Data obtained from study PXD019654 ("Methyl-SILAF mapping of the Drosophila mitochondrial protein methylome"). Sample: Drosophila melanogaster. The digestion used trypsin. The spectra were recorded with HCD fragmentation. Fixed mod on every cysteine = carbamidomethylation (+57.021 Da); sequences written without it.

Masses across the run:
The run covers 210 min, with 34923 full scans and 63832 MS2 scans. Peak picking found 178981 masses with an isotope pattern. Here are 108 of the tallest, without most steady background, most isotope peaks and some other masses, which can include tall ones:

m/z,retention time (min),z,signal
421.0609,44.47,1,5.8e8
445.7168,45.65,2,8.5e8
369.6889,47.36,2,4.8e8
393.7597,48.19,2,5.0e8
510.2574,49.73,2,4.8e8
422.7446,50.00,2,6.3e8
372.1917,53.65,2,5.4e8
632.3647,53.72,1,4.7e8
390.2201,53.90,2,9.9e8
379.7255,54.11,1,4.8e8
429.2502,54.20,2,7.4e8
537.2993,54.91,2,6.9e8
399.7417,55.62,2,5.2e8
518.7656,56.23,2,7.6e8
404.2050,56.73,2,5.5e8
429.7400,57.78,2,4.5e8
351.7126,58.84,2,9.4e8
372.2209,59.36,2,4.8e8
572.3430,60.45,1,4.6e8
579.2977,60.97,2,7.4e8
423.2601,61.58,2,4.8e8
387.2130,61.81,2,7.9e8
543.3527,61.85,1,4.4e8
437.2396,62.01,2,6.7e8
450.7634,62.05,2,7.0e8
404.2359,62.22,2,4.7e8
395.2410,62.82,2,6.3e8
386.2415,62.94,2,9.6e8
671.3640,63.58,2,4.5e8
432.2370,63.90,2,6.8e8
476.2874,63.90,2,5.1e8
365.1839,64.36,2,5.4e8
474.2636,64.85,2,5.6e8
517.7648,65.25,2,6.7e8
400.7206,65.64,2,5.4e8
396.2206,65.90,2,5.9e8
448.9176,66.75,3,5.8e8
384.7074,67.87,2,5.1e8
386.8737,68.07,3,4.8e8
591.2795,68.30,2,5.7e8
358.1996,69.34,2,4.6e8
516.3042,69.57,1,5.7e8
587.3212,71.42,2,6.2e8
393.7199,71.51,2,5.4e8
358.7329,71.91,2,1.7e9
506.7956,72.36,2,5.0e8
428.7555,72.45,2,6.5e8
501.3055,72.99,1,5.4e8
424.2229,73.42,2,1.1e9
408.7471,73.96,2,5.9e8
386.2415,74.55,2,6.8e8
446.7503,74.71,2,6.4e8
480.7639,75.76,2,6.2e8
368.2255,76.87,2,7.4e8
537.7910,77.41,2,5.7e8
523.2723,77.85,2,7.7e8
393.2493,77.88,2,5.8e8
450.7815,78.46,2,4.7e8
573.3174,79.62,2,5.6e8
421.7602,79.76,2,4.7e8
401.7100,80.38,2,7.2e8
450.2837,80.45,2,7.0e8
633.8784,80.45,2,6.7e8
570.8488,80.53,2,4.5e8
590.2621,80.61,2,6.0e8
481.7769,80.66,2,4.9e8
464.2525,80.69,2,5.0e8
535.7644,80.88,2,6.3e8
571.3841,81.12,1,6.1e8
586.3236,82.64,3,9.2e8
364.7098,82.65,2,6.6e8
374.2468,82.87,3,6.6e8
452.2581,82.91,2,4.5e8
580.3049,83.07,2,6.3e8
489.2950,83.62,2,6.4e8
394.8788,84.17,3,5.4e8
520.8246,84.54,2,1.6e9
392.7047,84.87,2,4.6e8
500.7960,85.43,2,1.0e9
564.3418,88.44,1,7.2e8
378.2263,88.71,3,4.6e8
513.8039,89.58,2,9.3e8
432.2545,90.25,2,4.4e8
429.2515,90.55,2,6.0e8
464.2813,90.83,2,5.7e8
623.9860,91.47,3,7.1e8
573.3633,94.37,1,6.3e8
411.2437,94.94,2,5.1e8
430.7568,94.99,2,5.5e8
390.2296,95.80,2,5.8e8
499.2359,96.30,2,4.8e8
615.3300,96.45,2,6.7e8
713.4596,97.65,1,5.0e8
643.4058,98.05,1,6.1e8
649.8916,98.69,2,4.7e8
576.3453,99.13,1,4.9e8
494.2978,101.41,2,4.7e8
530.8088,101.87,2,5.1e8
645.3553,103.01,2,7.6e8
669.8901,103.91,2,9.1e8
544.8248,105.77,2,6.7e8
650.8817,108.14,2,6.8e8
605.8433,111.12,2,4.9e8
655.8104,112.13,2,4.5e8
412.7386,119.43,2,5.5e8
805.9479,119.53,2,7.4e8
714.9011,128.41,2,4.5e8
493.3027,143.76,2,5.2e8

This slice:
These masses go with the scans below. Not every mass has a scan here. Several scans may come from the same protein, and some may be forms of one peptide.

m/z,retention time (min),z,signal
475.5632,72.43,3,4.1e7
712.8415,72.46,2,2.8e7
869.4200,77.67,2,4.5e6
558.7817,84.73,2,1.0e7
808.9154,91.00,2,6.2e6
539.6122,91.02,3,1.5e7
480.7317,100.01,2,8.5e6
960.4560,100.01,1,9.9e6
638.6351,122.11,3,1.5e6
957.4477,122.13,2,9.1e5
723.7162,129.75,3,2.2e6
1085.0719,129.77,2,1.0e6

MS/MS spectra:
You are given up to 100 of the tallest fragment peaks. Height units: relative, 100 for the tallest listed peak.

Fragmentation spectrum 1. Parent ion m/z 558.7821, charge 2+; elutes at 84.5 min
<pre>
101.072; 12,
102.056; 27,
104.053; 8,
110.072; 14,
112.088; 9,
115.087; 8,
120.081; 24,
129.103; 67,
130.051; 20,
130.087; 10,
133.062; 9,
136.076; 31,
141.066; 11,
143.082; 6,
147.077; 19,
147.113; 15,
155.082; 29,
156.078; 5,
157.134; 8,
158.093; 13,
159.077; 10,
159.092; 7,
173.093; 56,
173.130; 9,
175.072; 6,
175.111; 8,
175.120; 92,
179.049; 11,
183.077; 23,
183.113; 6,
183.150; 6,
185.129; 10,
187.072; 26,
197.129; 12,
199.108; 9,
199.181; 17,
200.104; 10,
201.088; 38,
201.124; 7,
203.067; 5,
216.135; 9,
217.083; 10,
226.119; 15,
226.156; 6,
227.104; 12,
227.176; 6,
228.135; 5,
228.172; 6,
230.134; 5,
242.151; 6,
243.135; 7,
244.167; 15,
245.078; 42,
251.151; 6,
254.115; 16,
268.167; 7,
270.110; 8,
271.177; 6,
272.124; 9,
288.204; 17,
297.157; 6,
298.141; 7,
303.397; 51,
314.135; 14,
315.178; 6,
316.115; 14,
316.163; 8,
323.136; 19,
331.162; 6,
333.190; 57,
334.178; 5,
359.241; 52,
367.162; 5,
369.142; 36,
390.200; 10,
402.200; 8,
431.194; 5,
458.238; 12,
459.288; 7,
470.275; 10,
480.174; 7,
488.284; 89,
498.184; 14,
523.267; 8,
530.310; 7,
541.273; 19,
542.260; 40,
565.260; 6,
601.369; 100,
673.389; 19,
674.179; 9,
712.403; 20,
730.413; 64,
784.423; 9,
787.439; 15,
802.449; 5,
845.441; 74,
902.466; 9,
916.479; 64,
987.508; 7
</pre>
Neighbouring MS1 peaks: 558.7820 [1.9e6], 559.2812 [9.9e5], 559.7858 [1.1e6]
Rank 1: EAADELEALR, firm
Explained peaks:
| m/z | ion |
|---|---|
| 102.06 | a1 |
| 112.09 | Imm-R-NH3 |
| 115.09 | int AA-CO |
| 143.08 | int AA |
| 157.13 | int AL-CO |
| 158.09 | y1-NH3 |
| 159.08 | int AD-CO |
| 173.09 | a2 |
| 175.12 | y1 |
| 183.08 | b2-H2O |
| 185.13 | int AL |
| 187.07 | int AD |
| 201.09 | b2 |
| 217.08 | int DE-CO |
| 243.14 | int EL |
| 245.08 | int DE |
| 254.12 | b3-H2O |
| 271.18 | y2-NH3 |
| 272.12 | b3 |
| 288.20 | y2 |
| 316.12 | int ADE |
| 359.24 | y3 |
| 369.14 | b4-H2O |
| 470.28 | y4-H2O |
| 488.28 | y4 |
| 498.18 | b5-H2O |
| 601.37 | y5 |
| 712.40 | y6-H2O |
| 730.41 | y6 |
| 845.44 | y7 |
| 916.48 | y8 |
| 987.51 | y9 |

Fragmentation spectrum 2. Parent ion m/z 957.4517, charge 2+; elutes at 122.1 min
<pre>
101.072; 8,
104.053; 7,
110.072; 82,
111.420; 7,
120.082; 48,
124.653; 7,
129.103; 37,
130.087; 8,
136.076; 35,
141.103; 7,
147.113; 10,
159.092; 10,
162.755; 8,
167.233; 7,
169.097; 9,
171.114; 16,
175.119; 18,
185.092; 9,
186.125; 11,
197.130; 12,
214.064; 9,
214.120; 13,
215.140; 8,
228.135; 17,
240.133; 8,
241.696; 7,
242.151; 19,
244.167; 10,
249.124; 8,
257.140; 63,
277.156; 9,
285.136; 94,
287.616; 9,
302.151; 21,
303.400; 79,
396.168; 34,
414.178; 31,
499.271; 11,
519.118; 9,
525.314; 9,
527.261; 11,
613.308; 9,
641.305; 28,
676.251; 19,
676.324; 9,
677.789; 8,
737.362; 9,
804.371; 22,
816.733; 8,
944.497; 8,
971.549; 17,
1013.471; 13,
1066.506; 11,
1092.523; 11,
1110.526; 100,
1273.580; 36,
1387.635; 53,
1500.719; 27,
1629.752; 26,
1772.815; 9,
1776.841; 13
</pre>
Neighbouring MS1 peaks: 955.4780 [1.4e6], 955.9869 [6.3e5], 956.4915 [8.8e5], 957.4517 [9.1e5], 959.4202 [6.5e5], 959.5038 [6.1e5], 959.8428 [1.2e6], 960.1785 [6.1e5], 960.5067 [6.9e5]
Rank 1: HFEINYPFEEFQTGR, firm
Explained peaks:
| m/z | ion |
|---|---|
| 101.07 | Imm-Q |
| 110.07 | Imm-H |
| 120.08 | Imm-F |
| 136.08 | Imm-Y |
| 175.12 | y1 |
| 228.14 | int IN |
| 257.14 | a2 |
| 285.14 | b2 |
| 396.17 | b3-H2O |
| 414.18 | b3 |
| 499.27 | a4 |
| 527.26 | b4 |
| 613.31 | a5 |
| 641.31 | b5 |
| 737.36 | y6 |
| 804.37 | b6 |
| 1013.47 | y8 |
| 1092.52 | y9-H2O |
| 1110.53 | y9 |
| 1273.58 | y10 |
| 1387.64 | y11 |
| 1500.72 | y12 |
| 1629.75 | y13 |
| 1776.84 | y14 |

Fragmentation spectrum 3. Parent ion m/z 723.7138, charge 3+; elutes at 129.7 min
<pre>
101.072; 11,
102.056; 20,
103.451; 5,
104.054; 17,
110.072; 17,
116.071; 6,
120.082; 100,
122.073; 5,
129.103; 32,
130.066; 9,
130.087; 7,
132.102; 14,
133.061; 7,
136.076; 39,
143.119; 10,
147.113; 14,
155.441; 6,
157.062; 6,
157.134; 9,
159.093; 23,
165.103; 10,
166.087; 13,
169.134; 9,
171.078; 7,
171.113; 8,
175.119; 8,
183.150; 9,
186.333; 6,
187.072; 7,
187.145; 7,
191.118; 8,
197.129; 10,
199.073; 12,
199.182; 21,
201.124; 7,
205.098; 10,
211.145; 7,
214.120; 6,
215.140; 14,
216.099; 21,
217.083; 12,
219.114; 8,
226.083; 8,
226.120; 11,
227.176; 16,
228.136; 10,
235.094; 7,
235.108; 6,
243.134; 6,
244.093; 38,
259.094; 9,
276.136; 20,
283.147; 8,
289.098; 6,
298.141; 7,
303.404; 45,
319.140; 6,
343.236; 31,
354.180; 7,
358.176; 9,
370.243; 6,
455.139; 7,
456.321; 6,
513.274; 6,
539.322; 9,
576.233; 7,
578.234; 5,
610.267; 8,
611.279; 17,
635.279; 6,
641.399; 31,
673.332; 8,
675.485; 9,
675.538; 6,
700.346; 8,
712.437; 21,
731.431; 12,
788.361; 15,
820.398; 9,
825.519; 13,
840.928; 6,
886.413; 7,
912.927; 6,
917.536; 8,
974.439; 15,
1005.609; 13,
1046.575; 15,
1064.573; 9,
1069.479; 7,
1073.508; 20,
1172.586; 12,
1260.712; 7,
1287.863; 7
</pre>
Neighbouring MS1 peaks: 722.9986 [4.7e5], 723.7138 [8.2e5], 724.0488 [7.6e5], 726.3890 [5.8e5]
Rank 1: FQPQQAADLSEELAGQLPVK, good
Explained peaks:
| m/z | ion |
|---|---|
| 101.07 | Imm-Q |
| 102.06 | Imm-E |
| 120.08 | Imm-F |
| 129.10 | y1-H2O |
| 130.09 | y1-NH3 |
| 147.11 | y1 |
| 276.14 | b2 |
| 343.24 | y3 |
| 354.18 | int QPQ |
| 456.32 | y4 |
| 611.28 | int PQQAAD |
| 641.40 | y6 |
| 700.35 | b6 |
| 712.44 | y7 |
| 825.52 | y8 |
| 886.41 | b8 |

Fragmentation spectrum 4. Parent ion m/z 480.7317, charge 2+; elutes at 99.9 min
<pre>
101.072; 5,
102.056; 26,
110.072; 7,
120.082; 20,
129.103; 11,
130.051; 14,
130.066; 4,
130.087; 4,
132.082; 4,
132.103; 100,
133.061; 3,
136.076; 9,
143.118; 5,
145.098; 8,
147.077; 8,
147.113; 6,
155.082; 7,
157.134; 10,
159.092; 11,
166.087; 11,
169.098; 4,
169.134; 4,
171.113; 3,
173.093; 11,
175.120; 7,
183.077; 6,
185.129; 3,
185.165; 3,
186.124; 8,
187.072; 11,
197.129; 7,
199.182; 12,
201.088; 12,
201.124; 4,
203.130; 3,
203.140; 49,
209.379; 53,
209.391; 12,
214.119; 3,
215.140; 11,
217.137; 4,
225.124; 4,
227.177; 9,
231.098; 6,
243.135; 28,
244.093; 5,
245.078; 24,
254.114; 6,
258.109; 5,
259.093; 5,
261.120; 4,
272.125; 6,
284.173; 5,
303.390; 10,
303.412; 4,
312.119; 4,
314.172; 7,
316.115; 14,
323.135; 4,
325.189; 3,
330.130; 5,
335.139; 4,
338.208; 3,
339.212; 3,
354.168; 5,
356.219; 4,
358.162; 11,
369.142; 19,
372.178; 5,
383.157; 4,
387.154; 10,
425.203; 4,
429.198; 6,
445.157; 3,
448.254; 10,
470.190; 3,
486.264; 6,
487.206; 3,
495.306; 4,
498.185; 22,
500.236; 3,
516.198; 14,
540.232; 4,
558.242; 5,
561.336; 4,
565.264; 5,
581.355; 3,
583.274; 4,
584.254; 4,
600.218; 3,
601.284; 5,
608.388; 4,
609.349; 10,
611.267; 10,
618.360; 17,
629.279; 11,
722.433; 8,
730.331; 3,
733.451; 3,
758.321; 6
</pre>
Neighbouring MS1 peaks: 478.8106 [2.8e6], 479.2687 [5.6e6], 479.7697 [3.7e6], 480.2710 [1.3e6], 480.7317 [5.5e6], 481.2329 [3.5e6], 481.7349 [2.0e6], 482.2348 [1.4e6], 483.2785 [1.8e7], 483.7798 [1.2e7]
Relative to scan 1, the neutral mass is about 156.10 Da lighter. Shared peaks include that scan's b2 and b3. Moved by the same mass: scan 1's y2 to 132.10 (y1 here), y3 to 203.14 (y2 here).
Rank 1: EAADELEAL, firm
Explained peaks:
| m/z | ion |
|---|---|
| 102.06 | a1 |
| 132.10 | y1 |
| 173.09 | a2 |
| 183.08 | b2-H2O |
| 185.13 | y2-H2O |
| 201.09 | b2 |
| 203.14 | y2 |
| 254.11 | b3-H2O |
| 258.11 | int AAD |
| 272.13 | b3 |
| 314.17 | y3-H2O |
| 316.12 | int ADE |
| 354.17 | int ELE-H2O |
| 358.16 | int DEL |
| 369.14 | b4-H2O |
| 372.18 | int ELE |
| 387.15 | b4 |
| 429.20 | int ADEL |
| 487.21 | int DELE |
| 498.19 | b5-H2O |
| 516.20 | b5 |
| 601.28 | a6 |
| 611.27 | b6-H2O |
| 629.28 | b6 |
| 730.33 | a7 |
| 758.32 | b7 |

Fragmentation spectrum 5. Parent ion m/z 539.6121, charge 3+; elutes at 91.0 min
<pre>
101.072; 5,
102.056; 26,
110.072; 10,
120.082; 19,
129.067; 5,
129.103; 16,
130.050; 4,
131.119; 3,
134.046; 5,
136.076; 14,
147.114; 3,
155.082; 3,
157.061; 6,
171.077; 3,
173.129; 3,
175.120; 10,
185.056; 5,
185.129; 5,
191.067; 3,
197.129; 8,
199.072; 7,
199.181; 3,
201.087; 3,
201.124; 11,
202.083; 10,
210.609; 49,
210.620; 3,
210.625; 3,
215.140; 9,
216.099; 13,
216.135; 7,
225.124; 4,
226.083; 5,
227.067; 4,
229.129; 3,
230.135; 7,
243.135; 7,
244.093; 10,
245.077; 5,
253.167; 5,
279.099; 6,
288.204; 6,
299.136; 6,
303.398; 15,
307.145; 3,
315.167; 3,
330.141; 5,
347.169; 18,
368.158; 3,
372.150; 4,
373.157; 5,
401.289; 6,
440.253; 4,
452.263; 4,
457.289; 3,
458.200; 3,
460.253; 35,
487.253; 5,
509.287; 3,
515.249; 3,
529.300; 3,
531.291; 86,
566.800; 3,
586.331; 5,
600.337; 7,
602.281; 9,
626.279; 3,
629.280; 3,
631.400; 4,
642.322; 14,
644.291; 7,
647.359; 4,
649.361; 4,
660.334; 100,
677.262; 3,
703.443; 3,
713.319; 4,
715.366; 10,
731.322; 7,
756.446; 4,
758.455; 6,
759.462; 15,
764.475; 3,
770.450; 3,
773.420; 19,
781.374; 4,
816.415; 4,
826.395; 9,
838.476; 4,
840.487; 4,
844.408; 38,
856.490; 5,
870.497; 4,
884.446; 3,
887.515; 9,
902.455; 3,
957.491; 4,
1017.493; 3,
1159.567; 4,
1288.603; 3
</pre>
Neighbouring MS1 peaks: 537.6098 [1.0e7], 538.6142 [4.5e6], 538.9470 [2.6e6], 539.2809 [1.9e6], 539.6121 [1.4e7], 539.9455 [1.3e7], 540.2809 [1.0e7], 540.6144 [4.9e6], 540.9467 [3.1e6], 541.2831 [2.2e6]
Rank 1: ISKEAADELEALRGD, firm
Explained peaks:
| m/z | ion |
|---|---|
| 102.06 | Imm-E |
| 134.05 | y1 |
| 173.13 | a2 |
| 185.13 | int AL |
| 191.07 | y2 |
| 201.09 | int EA |
| 201.12 | b2 |
| 215.14 | int EL-CO |
| 216.14 | int SK |
| 225.12 | int EL-H2O |
| 227.07 | int DE-H2O |
| 243.14 | int EL |
| 245.08 | int DE |
| 330.14 | y3-NH3 |
| 347.17 | y3 |
| 440.25 | b4-H2O |
| 460.25 | y4 |
| 529.30 | b5 |
| 531.29 | y5 |
| 600.34 | b6 |
| 642.32 | y6-H2O |
| 660.33 | y6 |
| 715.37 | b7 |
| 773.42 | y7 |
| 816.42 | a8 |
| 826.40 | b8-H2O |
| 844.41 | b8 |
| 884.45 | y8-H2O |
| 902.46 | y8 |
| 957.49 | b9 |
| 1017.49 | y9 |
| 1159.57 | y11 |
| 1288.60 | y12 |

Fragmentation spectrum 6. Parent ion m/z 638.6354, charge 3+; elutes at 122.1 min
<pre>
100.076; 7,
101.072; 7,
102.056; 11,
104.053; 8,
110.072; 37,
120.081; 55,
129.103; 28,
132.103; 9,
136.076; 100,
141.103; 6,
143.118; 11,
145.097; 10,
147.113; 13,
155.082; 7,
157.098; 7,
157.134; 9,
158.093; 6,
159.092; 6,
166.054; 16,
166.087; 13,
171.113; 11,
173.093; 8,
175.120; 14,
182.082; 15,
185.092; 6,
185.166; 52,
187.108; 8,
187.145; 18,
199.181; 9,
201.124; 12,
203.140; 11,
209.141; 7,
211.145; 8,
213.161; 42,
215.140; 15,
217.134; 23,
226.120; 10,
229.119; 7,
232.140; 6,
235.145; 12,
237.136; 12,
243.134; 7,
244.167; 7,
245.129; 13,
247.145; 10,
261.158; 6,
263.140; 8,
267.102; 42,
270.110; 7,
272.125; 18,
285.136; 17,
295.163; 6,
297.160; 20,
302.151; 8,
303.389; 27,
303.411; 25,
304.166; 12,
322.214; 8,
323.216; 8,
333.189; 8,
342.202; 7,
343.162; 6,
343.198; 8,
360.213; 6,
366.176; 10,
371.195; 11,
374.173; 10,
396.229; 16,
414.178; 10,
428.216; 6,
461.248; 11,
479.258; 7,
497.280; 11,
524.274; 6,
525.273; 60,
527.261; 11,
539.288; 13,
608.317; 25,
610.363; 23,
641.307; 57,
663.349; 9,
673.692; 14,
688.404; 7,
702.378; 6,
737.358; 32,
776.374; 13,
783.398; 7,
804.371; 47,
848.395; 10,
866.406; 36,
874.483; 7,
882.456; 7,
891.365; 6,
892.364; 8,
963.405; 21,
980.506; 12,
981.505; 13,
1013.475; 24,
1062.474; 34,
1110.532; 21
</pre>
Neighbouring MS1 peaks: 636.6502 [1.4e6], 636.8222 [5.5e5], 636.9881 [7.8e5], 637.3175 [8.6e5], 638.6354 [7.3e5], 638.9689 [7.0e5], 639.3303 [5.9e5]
The same neutral mass as scan 2, at another charge and at about the same time. Shared peaks include that scan's b3, b4, b5, b6, y1, y6, y8 and y9.
Rank 1: HFEINYPFEEFQTGR, firm
Explained peaks:
| m/z | ion |
|---|---|
| 101.07 | Imm-Q |
| 102.06 | Imm-E |
| 110.07 | Imm-H |
| 120.08 | Imm-F |
| 136.08 | Imm-Y |
| 158.09 | y1-NH3 |
| 175.12 | y1 |
| 232.14 | y2 |
| 285.14 | b2 |
| 333.19 | y3 |
| 374.17 | int PFE |
| 414.18 | b3 |
| 461.25 | y4 |
| 527.26 | b4 |
| 608.32 | y5 |
| 641.31 | b5 |
| 737.36 | y6 |
| 776.37 | a6 |
| 804.37 | b6 |
| 848.40 | y7-H2O |
| 866.41 | y7 |
| 1013.48 | y8 |
| 1110.53 | y9 |

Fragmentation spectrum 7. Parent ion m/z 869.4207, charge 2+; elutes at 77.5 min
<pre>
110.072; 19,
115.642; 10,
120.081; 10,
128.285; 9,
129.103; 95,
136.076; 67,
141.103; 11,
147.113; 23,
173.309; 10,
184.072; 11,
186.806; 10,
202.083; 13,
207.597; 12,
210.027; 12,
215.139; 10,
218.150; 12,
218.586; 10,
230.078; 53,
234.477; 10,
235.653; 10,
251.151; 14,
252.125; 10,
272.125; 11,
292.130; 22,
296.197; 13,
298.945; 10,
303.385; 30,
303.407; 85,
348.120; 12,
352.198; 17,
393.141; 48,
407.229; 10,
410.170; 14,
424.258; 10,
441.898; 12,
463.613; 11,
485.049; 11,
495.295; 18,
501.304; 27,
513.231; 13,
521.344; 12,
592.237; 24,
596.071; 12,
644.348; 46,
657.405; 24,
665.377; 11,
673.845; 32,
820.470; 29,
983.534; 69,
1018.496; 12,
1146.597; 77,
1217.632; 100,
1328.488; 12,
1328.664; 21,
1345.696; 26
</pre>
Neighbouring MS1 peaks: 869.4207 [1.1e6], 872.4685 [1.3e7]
Rank 1: NDYQAYYYRPSVAK, firm
Explained peaks:
| m/z | ion |
|---|---|
| 129.10 | y1-H2O |
| 136.08 | Imm-Y |
| 147.11 | y1 |
| 202.08 | a2 |
| 218.15 | y2 |
| 230.08 | b2 |
| 292.13 | int YQ |
| 393.14 | b3 |
| 501.30 | y5 |
| 592.24 | b5 |
| 657.41 | y6 |
| 820.47 | y7 |
| 983.53 | y8 |
| 1146.60 | y9 |
| 1217.63 | y10 |
| 1328.66 | y11-NH3 |
| 1345.70 | y11 |

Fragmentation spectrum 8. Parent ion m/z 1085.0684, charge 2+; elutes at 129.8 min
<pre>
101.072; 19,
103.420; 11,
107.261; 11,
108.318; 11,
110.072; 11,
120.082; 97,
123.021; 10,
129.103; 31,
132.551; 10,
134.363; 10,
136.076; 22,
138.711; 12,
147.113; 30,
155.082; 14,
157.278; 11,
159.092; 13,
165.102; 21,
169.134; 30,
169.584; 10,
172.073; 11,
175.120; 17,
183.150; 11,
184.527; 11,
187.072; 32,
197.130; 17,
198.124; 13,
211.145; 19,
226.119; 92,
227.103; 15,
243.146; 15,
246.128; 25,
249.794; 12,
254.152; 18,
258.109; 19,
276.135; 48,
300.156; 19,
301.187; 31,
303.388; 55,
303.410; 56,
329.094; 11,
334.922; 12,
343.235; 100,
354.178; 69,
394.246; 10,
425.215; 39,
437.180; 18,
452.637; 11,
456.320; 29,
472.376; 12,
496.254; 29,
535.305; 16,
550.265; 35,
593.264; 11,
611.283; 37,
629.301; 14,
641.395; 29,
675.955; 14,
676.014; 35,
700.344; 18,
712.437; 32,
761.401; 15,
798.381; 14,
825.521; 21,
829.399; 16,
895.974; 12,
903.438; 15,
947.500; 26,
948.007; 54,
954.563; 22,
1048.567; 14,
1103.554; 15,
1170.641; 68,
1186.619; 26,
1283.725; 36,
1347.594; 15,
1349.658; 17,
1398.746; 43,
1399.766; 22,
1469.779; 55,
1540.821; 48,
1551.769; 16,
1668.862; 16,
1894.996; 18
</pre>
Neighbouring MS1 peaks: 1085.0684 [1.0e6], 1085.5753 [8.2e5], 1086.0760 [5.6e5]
Same neutral mass as scan 3, at another charge and at about the same time. The peaks in common include that scan's b2, b6, y1, y3, y4, y6, y7 and y8.
Rank 1: FQPQQAADLSEELAGQLPVK, firm
Explained peaks:
| m/z | ion |
|---|---|
| 101.07 | Imm-Q |
| 120.08 | Imm-F |
| 129.10 | y1-H2O |
| 147.11 | y1 |
| 258.11 | int AAD |
| 276.14 | b2 |
| 300.16 | int ADL |
| 343.24 | y3 |
| 354.18 | int QPQ |
| 425.22 | int PQQA |
| 456.32 | y4 |
| 496.25 | int PQQAA |
| 611.28 | int PQQAAD |
| 629.30 | b5 |
| 641.40 | y6 |
| 700.34 | b6 |
| 712.44 | y7 |
| 825.52 | y8 |
| 947.50 | y18(2+) |
| 948.01 | y18(2+) 13C |
| 954.56 | y9 |
| 1170.64 | y11 |
| 1283.73 | y12 |
| 1398.75 | y13 |
| 1469.78 | y14 |
| 1540.82 | y15 |

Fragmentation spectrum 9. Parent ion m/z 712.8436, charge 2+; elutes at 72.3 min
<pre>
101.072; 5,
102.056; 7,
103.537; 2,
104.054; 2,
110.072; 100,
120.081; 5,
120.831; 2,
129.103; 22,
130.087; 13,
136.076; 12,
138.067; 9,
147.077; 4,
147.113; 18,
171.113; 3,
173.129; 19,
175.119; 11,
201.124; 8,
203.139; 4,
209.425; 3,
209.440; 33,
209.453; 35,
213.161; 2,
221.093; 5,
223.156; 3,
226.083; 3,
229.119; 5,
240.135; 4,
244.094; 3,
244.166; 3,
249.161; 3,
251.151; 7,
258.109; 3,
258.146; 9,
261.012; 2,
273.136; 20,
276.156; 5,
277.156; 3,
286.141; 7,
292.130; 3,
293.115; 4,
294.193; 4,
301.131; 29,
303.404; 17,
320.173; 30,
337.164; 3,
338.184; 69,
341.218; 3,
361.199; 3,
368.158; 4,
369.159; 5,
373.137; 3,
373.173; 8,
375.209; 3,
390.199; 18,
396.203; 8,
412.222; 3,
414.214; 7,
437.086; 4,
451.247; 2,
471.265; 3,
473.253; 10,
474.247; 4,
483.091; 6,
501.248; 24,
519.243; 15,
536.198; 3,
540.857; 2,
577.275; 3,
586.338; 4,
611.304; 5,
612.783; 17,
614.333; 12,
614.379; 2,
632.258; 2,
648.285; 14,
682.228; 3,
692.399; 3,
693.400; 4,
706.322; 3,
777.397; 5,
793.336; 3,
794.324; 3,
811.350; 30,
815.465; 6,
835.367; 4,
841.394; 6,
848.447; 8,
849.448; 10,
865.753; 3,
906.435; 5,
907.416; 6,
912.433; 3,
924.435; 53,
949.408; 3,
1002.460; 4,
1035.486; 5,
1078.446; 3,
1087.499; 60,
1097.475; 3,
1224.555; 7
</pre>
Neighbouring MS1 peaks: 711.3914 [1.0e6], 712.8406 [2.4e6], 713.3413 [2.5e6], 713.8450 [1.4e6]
Rank 1: SLHYLYEENEK, firm
Explained peaks:
| m/z | ion |
|---|---|
| 102.06 | Imm-E |
| 110.07 | Imm-H |
| 129.10 | y1-H2O |
| 130.09 | y1-NH3 |
| 136.08 | Imm-Y |
| 147.11 | y1 |
| 173.13 | a2 |
| 201.12 | b2 |
| 223.16 | int LH-CO |
| 226.08 | int EN-H2O |
| 244.09 | int EN |
| 249.16 | int YL-CO |
| 251.15 | int LH |
| 258.15 | y2-H2O |
| 273.14 | int HY-CO |
| 276.16 | y2 |
| 277.16 | int YL |
| 293.12 | int YE |
| 301.13 | int HY |
| 320.17 | b3-H2O |
| 338.18 | b3 |
| 373.14 | int EEN |
| 373.17 | y3-NH3 |
| 390.20 | y3 |
| 414.21 | int LHY |
| 473.25 | a4 |
| 501.25 | b4 |
| 519.24 | y4 |
| 536.20 | int YEEN |
| 577.28 | int HYLY |
| 586.34 | a5 |
| 612.78 | y9(2+) |
| 614.33 | b5 |
| 648.29 | y5 |
| 777.40 | b6 |
| 793.34 | y6-H2O |
| 794.32 | y6-NH3 |
| 811.35 | y6 |
| 906.44 | b7 |
| 907.42 | y7-NH3 |
| 924.44 | y7 |
| 1035.49 | b8 |
| 1087.50 | y8 |
| 1224.56 | y9 |

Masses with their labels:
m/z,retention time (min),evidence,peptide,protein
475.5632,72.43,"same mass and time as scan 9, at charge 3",SLHYLYEENEK,ND-SGDH
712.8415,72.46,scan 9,SLHYLYEENEK,ND-SGDH
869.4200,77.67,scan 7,NDYQAYYYRPSVAK,ND-SGDH
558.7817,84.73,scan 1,EAADELEALR,ND-SGDH
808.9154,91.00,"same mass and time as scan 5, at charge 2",ISKEAADELEALRGD,ND-SGDH
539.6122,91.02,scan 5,ISKEAADELEALRGD,ND-SGDH
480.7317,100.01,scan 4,EAADELEAL,ND-SGDH
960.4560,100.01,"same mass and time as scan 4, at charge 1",EAADELEAL,ND-SGDH
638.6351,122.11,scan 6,HFEINYPFEEFQTGR,Pdpr
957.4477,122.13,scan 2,HFEINYPFEEFQTGR,Pdpr
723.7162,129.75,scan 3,FQPQQAADLSEELAGQLPVK,Pdpr
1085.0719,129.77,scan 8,FQPQQAADLSEELAGQLPVK,Pdpr

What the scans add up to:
- Scans 1, 4, 5, 7 and 9: 5 peptides of NADH dehydrogenase [ubiquinone] 1 beta subcomplex subunit 5, mitochondrial (ND-SGDH, Q9VTU2). These scans cover residues 127-137, 155-168 and 172-186 of its 186 residues.
- Scans 2, 3, 6 and 8: 2 peptides of FI22513p1 (Pdpr, Q9W4K8). These scans cover residues 49-68 and 468-482 of its 939 residues.